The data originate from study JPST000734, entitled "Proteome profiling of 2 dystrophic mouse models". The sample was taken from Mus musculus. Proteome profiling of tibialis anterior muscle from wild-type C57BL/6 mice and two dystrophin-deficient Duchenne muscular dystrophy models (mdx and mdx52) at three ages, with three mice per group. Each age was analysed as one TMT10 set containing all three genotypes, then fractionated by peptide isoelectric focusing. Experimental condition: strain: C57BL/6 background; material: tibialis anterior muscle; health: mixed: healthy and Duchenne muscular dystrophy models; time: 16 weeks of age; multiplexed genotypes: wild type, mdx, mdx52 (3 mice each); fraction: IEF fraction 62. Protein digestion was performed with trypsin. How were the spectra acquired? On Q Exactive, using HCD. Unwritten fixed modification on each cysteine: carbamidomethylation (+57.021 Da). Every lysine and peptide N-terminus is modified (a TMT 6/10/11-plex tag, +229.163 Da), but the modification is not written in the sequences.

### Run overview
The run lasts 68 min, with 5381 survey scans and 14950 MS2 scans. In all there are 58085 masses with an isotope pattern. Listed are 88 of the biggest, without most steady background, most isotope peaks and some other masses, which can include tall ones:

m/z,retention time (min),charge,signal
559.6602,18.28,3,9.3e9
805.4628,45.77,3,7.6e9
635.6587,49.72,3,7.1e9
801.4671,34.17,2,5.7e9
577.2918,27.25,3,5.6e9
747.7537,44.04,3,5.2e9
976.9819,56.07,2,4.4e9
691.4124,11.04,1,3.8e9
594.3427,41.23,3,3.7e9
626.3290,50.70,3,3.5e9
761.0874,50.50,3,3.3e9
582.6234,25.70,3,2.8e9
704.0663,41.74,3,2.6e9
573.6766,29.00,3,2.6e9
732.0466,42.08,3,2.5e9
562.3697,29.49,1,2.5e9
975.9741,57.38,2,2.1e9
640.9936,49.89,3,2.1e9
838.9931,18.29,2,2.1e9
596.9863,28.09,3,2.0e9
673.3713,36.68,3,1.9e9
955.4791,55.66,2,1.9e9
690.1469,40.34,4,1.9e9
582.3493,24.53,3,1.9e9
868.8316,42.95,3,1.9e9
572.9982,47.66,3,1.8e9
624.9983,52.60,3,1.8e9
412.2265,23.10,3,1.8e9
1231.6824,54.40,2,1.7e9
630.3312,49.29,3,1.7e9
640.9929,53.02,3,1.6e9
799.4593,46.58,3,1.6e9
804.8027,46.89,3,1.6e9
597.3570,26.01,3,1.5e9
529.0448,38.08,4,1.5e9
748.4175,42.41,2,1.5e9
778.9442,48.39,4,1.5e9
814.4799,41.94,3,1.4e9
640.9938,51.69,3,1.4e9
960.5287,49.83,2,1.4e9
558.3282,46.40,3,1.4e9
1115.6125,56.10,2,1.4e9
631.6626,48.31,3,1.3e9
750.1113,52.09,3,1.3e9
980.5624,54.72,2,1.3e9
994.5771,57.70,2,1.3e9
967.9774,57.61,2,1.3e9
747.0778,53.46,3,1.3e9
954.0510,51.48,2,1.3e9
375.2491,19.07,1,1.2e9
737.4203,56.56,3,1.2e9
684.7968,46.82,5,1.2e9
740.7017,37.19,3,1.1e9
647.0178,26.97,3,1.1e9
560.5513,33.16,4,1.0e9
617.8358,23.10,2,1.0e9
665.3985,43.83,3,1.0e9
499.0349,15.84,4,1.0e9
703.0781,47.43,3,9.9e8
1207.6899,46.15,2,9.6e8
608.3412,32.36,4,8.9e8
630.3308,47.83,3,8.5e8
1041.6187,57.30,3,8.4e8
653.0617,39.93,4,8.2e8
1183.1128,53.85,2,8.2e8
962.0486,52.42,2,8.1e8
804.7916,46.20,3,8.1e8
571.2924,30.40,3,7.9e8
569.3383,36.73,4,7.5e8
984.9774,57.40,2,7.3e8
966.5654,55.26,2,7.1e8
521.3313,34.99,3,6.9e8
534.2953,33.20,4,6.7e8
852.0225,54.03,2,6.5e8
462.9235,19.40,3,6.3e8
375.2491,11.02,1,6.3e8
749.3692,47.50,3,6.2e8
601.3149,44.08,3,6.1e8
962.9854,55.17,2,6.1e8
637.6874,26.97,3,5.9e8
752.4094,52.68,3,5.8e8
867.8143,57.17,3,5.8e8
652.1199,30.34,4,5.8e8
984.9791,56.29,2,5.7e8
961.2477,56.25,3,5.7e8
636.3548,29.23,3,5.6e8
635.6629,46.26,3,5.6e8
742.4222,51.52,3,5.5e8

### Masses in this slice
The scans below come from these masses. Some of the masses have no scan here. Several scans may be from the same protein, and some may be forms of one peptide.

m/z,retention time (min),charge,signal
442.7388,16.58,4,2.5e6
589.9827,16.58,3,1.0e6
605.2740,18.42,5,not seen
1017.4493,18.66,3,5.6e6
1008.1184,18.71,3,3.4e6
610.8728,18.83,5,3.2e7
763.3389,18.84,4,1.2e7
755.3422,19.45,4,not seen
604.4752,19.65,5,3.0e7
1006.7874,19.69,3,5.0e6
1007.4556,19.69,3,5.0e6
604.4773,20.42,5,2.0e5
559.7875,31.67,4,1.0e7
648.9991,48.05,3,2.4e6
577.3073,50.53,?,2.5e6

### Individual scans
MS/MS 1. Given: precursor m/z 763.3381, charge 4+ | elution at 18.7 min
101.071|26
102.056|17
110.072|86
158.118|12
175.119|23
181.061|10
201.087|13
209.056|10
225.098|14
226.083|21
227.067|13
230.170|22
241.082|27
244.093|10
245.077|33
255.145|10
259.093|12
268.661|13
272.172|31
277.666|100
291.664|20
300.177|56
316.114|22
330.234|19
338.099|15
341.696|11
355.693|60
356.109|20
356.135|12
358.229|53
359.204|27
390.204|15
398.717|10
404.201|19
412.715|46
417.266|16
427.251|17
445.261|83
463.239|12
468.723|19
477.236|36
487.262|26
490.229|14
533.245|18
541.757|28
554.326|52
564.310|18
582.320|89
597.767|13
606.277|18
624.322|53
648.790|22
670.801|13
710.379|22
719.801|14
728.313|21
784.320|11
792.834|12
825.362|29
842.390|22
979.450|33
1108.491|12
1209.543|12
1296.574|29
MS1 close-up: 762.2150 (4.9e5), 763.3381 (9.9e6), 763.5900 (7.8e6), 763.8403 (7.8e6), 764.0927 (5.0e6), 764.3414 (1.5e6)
Annotation:
175.119 → y_1
272.172 → y_2
359.204 → y_3
487.262 → y_4
624.322 → y_5
842.390 → y_6
979.450 → y_7
490.229 → y_7(2+)
1108.491 → y_8
1209.543 → y_9
1296.574 → y_10
648.790 → y_10(2+)
358.229 → b_1
445.261 → b_2
582.320 → b_3
291.664 → b_3(2+)
710.379 → b_4
355.693 → b_4(2+)
412.715 → b_5(2+)
477.236 → b_6(2+)
541.757 → b_7(2+)
606.277 → b_8(2+)
670.801 → b_9(2+)
728.313 → b_10(2+)
792.834 → b_11(2+)
255.145 → y_2-NH3
825.362 → y_6-NH3
427.251 → b_2-H2O
564.310 → b_3-H2O
404.201 → b_5-NH3(2+)
468.723 → b_6-NH3(2+)
533.245 → b_7-NH3(2+)
597.767 → b_8-NH3(2+)
719.801 → b_10-NH3(2+)
784.320 → b_11-NH3(2+)
330.234 → a_1
417.266 → a_2
554.326 → a_3
201.087 → internal-EA
225.098 → internal-SH
226.083 → internal-NE-H2O
227.067 → internal-ED-H2O
241.082 → internal-EE-H2O
244.093 → internal-NE
245.077 → internal-ED
259.093 → internal-EE
316.114 → internal-DEA
356.135 → internal-HW(+31.99)
101.071 → Q immonium
102.056 → E immonium
110.072 → H immonium
230.170 → whole tag
Rank 1: QSHQNEEEEDEAVSTEHW(+31.99)HQSPR (0.90)

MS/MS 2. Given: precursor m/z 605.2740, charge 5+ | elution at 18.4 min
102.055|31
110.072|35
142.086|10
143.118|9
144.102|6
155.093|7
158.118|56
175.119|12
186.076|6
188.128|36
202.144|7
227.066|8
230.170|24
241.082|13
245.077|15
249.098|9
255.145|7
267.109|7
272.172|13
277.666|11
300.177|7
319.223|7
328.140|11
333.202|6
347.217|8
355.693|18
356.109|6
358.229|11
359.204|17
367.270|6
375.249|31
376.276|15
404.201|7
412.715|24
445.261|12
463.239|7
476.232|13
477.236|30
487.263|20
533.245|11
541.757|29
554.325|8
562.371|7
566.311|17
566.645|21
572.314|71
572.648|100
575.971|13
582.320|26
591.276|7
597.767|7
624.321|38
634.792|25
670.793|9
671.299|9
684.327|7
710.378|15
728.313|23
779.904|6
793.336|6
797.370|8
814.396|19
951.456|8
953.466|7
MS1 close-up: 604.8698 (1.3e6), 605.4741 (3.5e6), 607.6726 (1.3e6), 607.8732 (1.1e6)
Relative to scan 1, this peptide measures about 27.99 Da lighter. The peaks in common include scan 1's b_6(2+), b_7(2+), b_10(2+), y_1, y_2, y_3, y_4 and y_5. Moved by the same mass, divided by the ion's charge: scan 1's y_6 to 814.396, y_7 to 951.456, y_7(2+) to 476.232, y_10(2+) to 634.792.
Annotation:
175.119 → y_1
272.172 → y_2
359.204 → y_3
487.263 → y_4
624.321 → y_5
814.396 → y_6
951.456 → y_7
476.232 → y_7(2+)
591.276 → y_9(2+)
634.792 → y_10(2+)
684.327 → y_11(2+)
358.229 → b_1
445.261 → b_2
582.320 → b_3
710.378 → b_4
355.693 → b_4(2+)
412.715 → b_5(2+)
953.466 → b_6
477.236 → b_6(2+)
541.757 → b_7(2+)
728.313 → b_10(2+)
255.145 → y_2-NH3
797.370 → y_6-NH3
404.201 → b_5-NH3(2+)
533.245 → b_7-NH3(2+)
597.767 → b_8-NH3(2+)
554.325 → a_3
227.066 → internal-ED-H2O
245.077 → internal-ED
249.098 → internal-EH-H2O
267.109 → internal-EH
328.140 → internal-HW(+3.99)
102.055 → E immonium
110.072 → H immonium
230.170 → whole tag
Rank 1: QSHQNEEEEDEAVSTEHW(+3.99)HQSPR (0.90)

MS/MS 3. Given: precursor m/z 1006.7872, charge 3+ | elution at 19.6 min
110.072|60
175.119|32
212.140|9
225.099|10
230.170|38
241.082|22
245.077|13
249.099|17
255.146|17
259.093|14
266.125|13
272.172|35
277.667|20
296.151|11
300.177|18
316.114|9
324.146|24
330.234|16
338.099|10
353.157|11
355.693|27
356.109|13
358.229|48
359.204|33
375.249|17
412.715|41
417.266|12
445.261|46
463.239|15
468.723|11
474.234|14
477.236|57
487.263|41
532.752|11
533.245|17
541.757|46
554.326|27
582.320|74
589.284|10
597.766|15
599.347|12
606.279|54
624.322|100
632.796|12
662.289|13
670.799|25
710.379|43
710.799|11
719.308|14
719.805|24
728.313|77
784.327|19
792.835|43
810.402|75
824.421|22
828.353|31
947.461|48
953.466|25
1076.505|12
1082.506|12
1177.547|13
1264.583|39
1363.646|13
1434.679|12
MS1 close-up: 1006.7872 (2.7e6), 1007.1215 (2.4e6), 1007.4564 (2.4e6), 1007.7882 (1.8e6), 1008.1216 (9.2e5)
Relative to scan 2, the neutral mass is about 3.99 Da lighter. The peaks in common include scan 2's b_6(2+), b_7(2+), b_10(2+), y_1, y_2, y_3, y_4 and y_5. Shifted by that mass, divided by the ion's charge: that scan's y_6 to 810.402, y_7 to 947.461, y_7(2+) to 474.234, y_9(2+) to 589.284, y_10(2+) to 632.796.
Annotation:
175.119 → y_1
272.172 → y_2
359.204 → y_3
487.263 → y_4
624.322 → y_5
810.402 → y_6
947.461 → y_7
474.234 → y_7(2+)
1076.505 → y_8
1177.547 → y_9
589.284 → y_9(2+)
1264.583 → y_10
632.796 → y_10(2+)
1363.646 → y_11
1434.679 → y_12
358.229 → b_1
445.261 → b_2
582.320 → b_3
710.379 → b_4
355.693 → b_4(2+)
824.421 → b_5
412.715 → b_5(2+)
953.466 → b_6
477.236 → b_6(2+)
1082.506 → b_7
541.757 → b_7(2+)
606.279 → b_8(2+)
670.799 → b_9(2+)
728.313 → b_10(2+)
792.835 → b_11(2+)
828.353 → b_12(2+)
255.146 → y_2-NH3
468.723 → b_6-NH3(2+)
532.752 → b_7-H2O(2+)
533.245 → b_7-NH3(2+)
597.766 → b_8-NH3(2+)
662.289 → b_9-NH3(2+)
719.308 → b_10-H2O(2+)
719.805 → b_10-NH3(2+)
784.327 → b_11-NH3(2+)
330.234 → a_1
417.266 → a_2
554.326 → a_3
225.099 → internal-SH
241.082 → internal-EE-H2O
245.077 → internal-ED
259.093 → internal-EE
266.125 → internal-HQ
296.151 → internal-HW-CO
316.114 → internal-DEA
324.146 → internal-HW
353.157 → internal-SHQ
110.072 → H immonium
230.170 → whole tag
Rank 1: QSHQNEEEEDEAVSTEHWHQSPR (0.99)

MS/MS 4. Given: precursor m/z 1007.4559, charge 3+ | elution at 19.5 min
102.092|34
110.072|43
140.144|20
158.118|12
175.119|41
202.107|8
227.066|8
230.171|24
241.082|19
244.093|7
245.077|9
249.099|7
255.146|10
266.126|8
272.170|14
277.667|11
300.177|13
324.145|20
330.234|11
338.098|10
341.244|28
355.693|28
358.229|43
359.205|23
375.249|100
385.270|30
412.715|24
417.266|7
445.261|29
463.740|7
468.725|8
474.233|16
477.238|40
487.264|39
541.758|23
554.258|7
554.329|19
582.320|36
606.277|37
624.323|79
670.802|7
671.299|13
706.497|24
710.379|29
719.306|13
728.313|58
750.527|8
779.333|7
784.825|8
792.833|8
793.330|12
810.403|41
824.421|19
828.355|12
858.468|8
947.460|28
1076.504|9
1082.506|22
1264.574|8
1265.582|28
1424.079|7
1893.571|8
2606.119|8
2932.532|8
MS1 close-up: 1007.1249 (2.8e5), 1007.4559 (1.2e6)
Annotation:
175.119 → y_1
272.170 → y_2
359.205 → y_3
487.264 → y_4
624.323 → y_5
810.403 → y_6
947.460 → y_7
474.233 → y_7(2+)
1076.504 → y_8
1264.574 → y_10
358.229 → b_1
445.261 → b_2
582.320 → b_3
710.379 → b_4
355.693 → b_4(2+)
824.421 → b_5
412.715 → b_5(2+)
477.238 → b_6(2+)
1082.506 → b_7
541.758 → b_7(2+)
606.277 → b_8(2+)
670.802 → b_9(2+)
728.313 → b_10(2+)
792.833 → b_11(2+)
828.355 → b_12(2+)
255.146 → y_2-NH3
468.725 → b_6-NH3(2+)
719.306 → b_10-H2O(2+)
330.234 → a_1
417.266 → a_2
554.329 → a_3
227.066 → internal-ED-H2O
244.093 → internal-NE
245.077 → internal-ED
266.126 → internal-HQ
324.145 → internal-HW
110.072 → H immonium
230.171 → whole tag
671.299 → b_9(2+) iso1
793.330 → b_11(2+) iso1
1265.582 → y_10 iso1
Rank 1: QSHQNEEEEDEAVSTEHWHQSPR with an M+2 precursor (0.99)

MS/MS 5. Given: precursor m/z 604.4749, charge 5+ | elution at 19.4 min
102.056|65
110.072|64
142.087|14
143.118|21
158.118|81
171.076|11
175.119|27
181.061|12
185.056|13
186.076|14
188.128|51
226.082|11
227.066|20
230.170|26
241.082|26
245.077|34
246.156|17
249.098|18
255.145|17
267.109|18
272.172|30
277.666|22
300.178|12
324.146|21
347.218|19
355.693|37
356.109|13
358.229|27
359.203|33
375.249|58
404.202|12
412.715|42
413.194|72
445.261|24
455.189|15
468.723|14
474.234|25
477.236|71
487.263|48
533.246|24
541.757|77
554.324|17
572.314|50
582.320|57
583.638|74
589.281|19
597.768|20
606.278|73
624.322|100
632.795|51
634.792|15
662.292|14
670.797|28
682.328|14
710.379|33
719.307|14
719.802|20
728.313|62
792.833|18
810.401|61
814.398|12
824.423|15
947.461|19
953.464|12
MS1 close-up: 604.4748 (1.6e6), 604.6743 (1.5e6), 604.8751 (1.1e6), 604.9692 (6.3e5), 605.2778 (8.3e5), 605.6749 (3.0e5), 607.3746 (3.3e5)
Same neutral mass as scan 3, in a different charge state and at about the same time. Shared peaks include that scan's y_3, y_4, y_5, y_6, y_7, y_7(2+), y_9(2+) and y_10(2+).
Annotation:
175.119 → y_1
272.172 → y_2
359.203 → y_3
487.263 → y_4
624.322 → y_5
810.401 → y_6
947.461 → y_7
474.234 → y_7(2+)
589.281 → y_9(2+)
632.795 → y_10(2+)
682.328 → y_11(2+)
358.229 → b_1
445.261 → b_2
582.320 → b_3
710.379 → b_4
355.693 → b_4(2+)
824.423 → b_5
412.715 → b_5(2+)
953.464 → b_6
477.236 → b_6(2+)
541.757 → b_7(2+)
606.278 → b_8(2+)
670.797 → b_9(2+)
728.313 → b_10(2+)
792.833 → b_11(2+)
255.145 → y_2-NH3
404.202 → b_5-NH3(2+)
468.723 → b_6-NH3(2+)
533.246 → b_7-NH3(2+)
597.768 → b_8-NH3(2+)
662.292 → b_9-NH3(2+)
719.307 → b_10-H2O(2+)
719.802 → b_10-NH3(2+)
554.324 → a_3
227.066 → internal-ED-H2O
245.077 → internal-ED
249.098 → internal-EH-H2O
267.109 → internal-EH
324.146 → internal-HW
455.189 → internal-STEH
102.056 → E immonium
110.072 → H immonium
230.170 → whole tag
Rank 1: QSHQNEEEEDEAVSTEHWHQSPR (0.99)

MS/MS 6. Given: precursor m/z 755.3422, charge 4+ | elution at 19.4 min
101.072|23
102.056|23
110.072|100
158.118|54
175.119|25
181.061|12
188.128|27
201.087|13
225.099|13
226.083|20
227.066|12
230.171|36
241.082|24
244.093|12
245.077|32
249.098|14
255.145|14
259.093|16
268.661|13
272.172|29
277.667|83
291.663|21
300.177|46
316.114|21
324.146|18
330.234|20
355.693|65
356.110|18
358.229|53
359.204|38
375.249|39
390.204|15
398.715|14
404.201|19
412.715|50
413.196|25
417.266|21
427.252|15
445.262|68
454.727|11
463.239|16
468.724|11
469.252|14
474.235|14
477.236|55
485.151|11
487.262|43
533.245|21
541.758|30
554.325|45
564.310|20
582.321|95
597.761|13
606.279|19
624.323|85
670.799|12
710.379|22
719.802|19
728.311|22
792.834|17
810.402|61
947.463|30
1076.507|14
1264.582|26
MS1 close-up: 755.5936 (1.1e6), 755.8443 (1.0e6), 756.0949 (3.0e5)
Same neutral mass as scan 3, at another charge and at about the same time. Shared peaks include scan 3's y_3, y_4, y_5, y_6, y_7, y_7(2+), y_8 and y_10.
Annotation:
175.119 → y_1
272.172 → y_2
359.204 → y_3
487.262 → y_4
624.323 → y_5
810.402 → y_6
947.463 → y_7
474.235 → y_7(2+)
1076.507 → y_8
1264.582 → y_10
358.229 → b_1
445.262 → b_2
582.321 → b_3
291.663 → b_3(2+)
710.379 → b_4
355.693 → b_4(2+)
412.715 → b_5(2+)
477.236 → b_6(2+)
541.758 → b_7(2+)
606.279 → b_8(2+)
670.799 → b_9(2+)
728.311 → b_10(2+)
792.834 → b_11(2+)
255.145 → y_2-NH3
469.252 → y_4-H2O
427.252 → b_2-H2O
564.310 → b_3-H2O
404.201 → b_5-NH3(2+)
468.724 → b_6-NH3(2+)
533.245 → b_7-NH3(2+)
597.761 → b_8-NH3(2+)
719.802 → b_10-NH3(2+)
330.234 → a_1
417.266 → a_2
554.325 → a_3
201.087 → internal-EA
225.099 → internal-SH
226.083 → internal-NE-H2O
227.066 → internal-ED-H2O
241.082 → internal-EE-H2O
244.093 → internal-NE
245.077 → internal-ED
259.093 → internal-EE
316.114 → internal-DEA
324.146 → internal-HW
101.072 → Q immonium
102.056 → E immonium
110.072 → H immonium
230.171 → whole tag
Rank 1: QSHQNEEEEDEAVSTEHWHQSPR (0.99)

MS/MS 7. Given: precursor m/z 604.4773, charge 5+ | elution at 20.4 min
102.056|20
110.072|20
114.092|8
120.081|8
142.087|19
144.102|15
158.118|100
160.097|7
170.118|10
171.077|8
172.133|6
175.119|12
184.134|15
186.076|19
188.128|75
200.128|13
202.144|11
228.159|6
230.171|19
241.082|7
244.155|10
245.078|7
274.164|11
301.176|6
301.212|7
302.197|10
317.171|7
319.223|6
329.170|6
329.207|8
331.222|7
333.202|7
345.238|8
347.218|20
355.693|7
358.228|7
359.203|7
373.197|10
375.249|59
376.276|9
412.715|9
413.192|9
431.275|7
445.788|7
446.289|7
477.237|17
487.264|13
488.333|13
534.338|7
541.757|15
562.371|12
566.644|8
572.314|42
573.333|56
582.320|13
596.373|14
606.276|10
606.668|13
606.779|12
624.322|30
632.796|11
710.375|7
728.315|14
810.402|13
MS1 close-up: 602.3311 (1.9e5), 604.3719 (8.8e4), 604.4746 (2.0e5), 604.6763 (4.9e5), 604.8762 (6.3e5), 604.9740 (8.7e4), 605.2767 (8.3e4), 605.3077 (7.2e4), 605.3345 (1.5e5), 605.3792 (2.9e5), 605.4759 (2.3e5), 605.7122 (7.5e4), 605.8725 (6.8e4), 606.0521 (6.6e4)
Same neutral mass as scan 3, in a different charge state. Shared peaks include that scan's b_8(2+), b_10(2+), y_1, y_3, y_4, y_5, y_6 and y_10(2+).
Annotation:
175.119 → y_1
359.203 → y_3
487.264 → y_4
624.322 → y_5
810.402 → y_6
632.796 → y_10(2+)
358.228 → b_1
582.320 → b_3
710.375 → b_4
355.693 → b_4(2+)
412.715 → b_5(2+)
477.237 → b_6(2+)
541.757 → b_7(2+)
606.276 → b_8(2+)
728.315 → b_10(2+)
102.056 → E immonium
110.072 → H immonium
230.171 → whole tag
606.779 → b_8(2+) iso1
Rank 1: QSHQNEEEEDEAVSTEHWHQSPR (0.99)

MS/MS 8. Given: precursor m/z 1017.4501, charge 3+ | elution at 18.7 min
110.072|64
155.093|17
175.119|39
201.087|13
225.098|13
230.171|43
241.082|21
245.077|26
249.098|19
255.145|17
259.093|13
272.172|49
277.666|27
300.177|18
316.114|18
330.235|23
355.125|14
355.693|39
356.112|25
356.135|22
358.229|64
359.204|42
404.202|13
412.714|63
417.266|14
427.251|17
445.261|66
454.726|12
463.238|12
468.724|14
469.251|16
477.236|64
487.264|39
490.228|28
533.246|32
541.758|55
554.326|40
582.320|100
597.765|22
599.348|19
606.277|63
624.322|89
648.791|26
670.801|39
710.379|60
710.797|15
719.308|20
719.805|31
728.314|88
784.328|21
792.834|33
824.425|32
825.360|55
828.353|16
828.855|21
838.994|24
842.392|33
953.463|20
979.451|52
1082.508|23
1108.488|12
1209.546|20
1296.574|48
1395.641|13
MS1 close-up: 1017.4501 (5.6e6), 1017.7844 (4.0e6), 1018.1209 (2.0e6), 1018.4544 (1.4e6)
The same neutral mass as scan 1, at another charge and at about the same time. The peaks in common include that scan's y_5, y_6, y_7, y_7(2+), y_8, y_9, y_10 and y_10(2+).
Annotation:
175.119 → y_1
272.172 → y_2
359.204 → y_3
487.264 → y_4
624.322 → y_5
842.392 → y_6
979.451 → y_7
490.228 → y_7(2+)
1108.488 → y_8
1209.546 → y_9
1296.574 → y_10
648.791 → y_10(2+)
1395.641 → y_11
358.229 → b_1
445.261 → b_2
582.320 → b_3
710.379 → b_4
355.693 → b_4(2+)
824.425 → b_5
412.714 → b_5(2+)
953.463 → b_6
477.236 → b_6(2+)
1082.508 → b_7
541.758 → b_7(2+)
606.277 → b_8(2+)
670.801 → b_9(2+)
728.314 → b_10(2+)
792.834 → b_11(2+)
828.353 → b_12(2+)
255.145 → y_2-NH3
469.251 → y_4-H2O
825.360 → y_6-NH3
427.251 → b_2-H2O
404.202 → b_5-NH3(2+)
468.724 → b_6-NH3(2+)
533.246 → b_7-NH3(2+)
597.765 → b_8-NH3(2+)
719.308 → b_10-H2O(2+)
719.805 → b_10-NH3(2+)
784.328 → b_11-NH3(2+)
330.235 → a_1
417.266 → a_2
554.326 → a_3
201.087 → internal-EA
225.098 → internal-SH
241.082 → internal-EE-H2O
245.077 → internal-ED
259.093 → internal-EE
316.114 → internal-DEA
356.135 → internal-HW(+31.99)
110.072 → H immonium
230.171 → whole tag
828.855 → b_12(2+) iso1
Rank 1: QSHQNEEEEDEAVSTEHW(+31.99)HQSPR (0.90)

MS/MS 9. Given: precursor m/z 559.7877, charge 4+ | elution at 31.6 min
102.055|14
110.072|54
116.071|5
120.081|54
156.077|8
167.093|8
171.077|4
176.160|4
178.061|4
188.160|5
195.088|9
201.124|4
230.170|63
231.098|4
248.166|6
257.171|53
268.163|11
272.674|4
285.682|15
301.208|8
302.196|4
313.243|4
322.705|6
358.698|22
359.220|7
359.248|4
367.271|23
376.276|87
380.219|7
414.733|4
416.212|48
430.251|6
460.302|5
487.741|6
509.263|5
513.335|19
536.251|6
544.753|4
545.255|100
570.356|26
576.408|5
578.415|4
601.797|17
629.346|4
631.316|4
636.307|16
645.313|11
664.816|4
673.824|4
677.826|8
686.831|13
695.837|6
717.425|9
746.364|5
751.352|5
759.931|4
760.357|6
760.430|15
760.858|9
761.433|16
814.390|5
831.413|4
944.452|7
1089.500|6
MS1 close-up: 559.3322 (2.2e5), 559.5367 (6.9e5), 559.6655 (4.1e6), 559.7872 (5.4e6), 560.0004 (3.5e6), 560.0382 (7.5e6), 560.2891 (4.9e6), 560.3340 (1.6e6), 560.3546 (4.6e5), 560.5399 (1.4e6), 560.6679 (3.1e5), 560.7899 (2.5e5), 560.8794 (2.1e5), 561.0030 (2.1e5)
Annotation:
376.276 → y_1
513.335 → y_2
257.171 → y_2(2+)
570.356 → y_3
285.682 → y_3(2+)
717.425 → y_4
359.220 → y_4(2+)
301.208 → b_1
272.674 → b_3(2+)
358.698 → b_5(2+)
831.413 → b_6
416.212 → b_6(2+)
487.741 → b_7(2+)
1089.500 → b_8
545.255 → b_8(2+)
601.797 → b_9(2+)
645.313 → b_10(2+)
695.837 → b_11(2+)
760.357 → b_12(2+)
359.248 → y_1-NH3
414.733 → y_5-H2O(2+)
509.263 → y_7-NH3(2+)
814.390 → b_6-NH3
536.251 → b_8-H2O(2+)
636.307 → b_10-H2O(2+)
686.831 → b_11-H2O(2+)
751.352 → b_12-H2O(2+)
167.093 → internal-GH-CO
195.088 → internal-GH
201.124 → internal-IS
231.098 → internal-TE
102.055 → E immonium
110.072 → H immonium
120.081 → F immonium
230.170 → whole tag
760.858 → b_12(2+) iso1
Rank 1: ASRGDDE(+14.02)DISTEFGHK (0.90)

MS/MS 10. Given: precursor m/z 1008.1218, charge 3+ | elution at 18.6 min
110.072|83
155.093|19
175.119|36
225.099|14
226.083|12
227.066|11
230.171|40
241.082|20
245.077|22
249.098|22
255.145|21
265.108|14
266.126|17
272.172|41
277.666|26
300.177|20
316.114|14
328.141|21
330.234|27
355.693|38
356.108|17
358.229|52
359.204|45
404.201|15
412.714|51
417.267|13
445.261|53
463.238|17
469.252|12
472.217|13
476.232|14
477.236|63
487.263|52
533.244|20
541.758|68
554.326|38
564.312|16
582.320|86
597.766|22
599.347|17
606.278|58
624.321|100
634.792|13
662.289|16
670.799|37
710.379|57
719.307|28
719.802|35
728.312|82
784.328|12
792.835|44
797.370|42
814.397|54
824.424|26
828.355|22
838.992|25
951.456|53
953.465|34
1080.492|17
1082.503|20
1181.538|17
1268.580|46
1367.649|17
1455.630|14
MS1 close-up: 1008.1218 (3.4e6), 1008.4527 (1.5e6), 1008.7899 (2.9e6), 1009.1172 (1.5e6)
Same neutral mass as scan 2, at another charge and at about the same time. Shared peaks include that scan's y_2, y_3, y_4, y_5, y_6, y_7, y_7(2+) and y_10(2+).
Annotation:
175.119 → y_1
272.172 → y_2
359.204 → y_3
487.263 → y_4
624.321 → y_5
814.397 → y_6
951.456 → y_7
476.232 → y_7(2+)
1080.492 → y_8
1181.538 → y_9
1268.580 → y_10
634.792 → y_10(2+)
1367.649 → y_11
358.229 → b_1
445.261 → b_2
582.320 → b_3
710.379 → b_4
355.693 → b_4(2+)
824.424 → b_5
412.714 → b_5(2+)
953.465 → b_6
477.236 → b_6(2+)
1082.503 → b_7
541.758 → b_7(2+)
606.278 → b_8(2+)
670.799 → b_9(2+)
1455.630 → b_10
728.312 → b_10(2+)
792.835 → b_11(2+)
828.355 → b_12(2+)
255.145 → y_2-NH3
469.252 → y_4-H2O
797.370 → y_6-NH3
564.312 → b_3-H2O
404.201 → b_5-NH3(2+)
533.244 → b_7-NH3(2+)
597.766 → b_8-NH3(2+)
662.289 → b_9-NH3(2+)
719.307 → b_10-H2O(2+)
719.802 → b_10-NH3(2+)
784.328 → b_11-NH3(2+)
330.234 → a_1
417.267 → a_2
554.326 → a_3
225.099 → internal-SH
227.066 → internal-ED-H2O
245.077 → internal-ED
266.126 → internal-HQ
316.114 → internal-DEA
328.141 → internal-HW(+3.99)
110.072 → H immonium
230.171 → whole tag
Rank 1: QSHQNEEEEDEAVSTEHW(+3.99)HQSPR (0.90)

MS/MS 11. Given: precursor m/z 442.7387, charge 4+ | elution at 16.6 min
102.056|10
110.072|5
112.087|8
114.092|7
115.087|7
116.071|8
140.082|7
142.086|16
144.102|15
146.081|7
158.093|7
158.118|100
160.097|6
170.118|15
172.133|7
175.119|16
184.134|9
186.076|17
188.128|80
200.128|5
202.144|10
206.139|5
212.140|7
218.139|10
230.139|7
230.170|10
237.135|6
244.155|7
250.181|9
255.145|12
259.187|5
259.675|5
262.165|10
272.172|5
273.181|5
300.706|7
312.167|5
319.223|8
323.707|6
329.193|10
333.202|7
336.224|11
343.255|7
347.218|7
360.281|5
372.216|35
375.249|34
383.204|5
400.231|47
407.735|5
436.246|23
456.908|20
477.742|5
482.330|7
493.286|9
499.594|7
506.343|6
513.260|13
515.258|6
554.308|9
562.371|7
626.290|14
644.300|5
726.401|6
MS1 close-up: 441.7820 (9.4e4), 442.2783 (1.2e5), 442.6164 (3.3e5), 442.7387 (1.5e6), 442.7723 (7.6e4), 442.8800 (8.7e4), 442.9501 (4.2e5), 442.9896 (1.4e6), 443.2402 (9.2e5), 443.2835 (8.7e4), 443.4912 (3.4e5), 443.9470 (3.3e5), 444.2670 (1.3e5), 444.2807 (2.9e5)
Annotation:
175.119 → y_1
272.172 → y_2
329.193 → y_3
400.231 → y_4
515.258 → y_5
644.300 → y_6
477.742 → y_9(2+)
513.260 → y_10(2+)
343.255 → b_1
250.181 → b_2(2+)
372.216 → b_4(2+)
407.735 → b_5(2+)
436.246 → b_6(2+)
456.908 → b_10(3+)
499.594 → b_12(3+)
158.093 → y_1-NH3
255.145 → y_2-NH3
312.167 → y_3-NH3
383.204 → y_4-NH3
626.290 → y_6-H2O
482.330 → b_2-NH3
726.401 → b_4-NH3
554.308 → b_8-NH3(2+)
102.056 → E immonium
112.087 → R-NH3 immonium
230.170 → whole tag
Rank 1: LREDAGPREDAGPR (0.99)

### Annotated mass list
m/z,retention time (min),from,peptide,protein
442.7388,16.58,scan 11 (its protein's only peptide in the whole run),LREDAGPREDAGPR,Lemd2 (rests on one peptide)
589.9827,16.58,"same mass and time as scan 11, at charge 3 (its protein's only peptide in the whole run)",LREDAGPREDAGPR,Lemd2 (rests on one peptide)
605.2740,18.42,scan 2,QSHQNEEEEDEAVSTEHW(+3.99)HQSPR,Hrc
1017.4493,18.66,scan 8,QSHQNEEEEDEAVSTEHW(+31.99)HQSPR,Hrc
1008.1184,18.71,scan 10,QSHQNEEEEDEAVSTEHW(+3.99)HQSPR,Hrc
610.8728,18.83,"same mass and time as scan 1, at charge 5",QSHQNEEEEDEAVSTEHW(+31.99)HQSPR,Hrc
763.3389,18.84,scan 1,QSHQNEEEEDEAVSTEHW(+31.99)HQSPR,Hrc
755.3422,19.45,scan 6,QSHQNEEEEDEAVSTEHWHQSPR,Hrc
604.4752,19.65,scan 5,QSHQNEEEEDEAVSTEHWHQSPR,Hrc
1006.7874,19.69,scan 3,QSHQNEEEEDEAVSTEHWHQSPR,Hrc
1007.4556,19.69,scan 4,QSHQNEEEEDEAVSTEHWHQSPR with an M+2 precursor,Hrc
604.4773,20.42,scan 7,QSHQNEEEEDEAVSTEHWHQSPR,Hrc
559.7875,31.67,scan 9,ASRGDDE(+14.02)DISTEFGHK,Hrc
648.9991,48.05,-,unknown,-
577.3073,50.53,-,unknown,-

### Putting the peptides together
- Scans 1, 2, 3, 4, 5, 6, 7, 8, 9 and 10: 2 peptides of Histidine-rich calcium-binding protein (Hrc, Q9WVE4). These scans cover residues 389-411 and 465-480 of its 738 residues.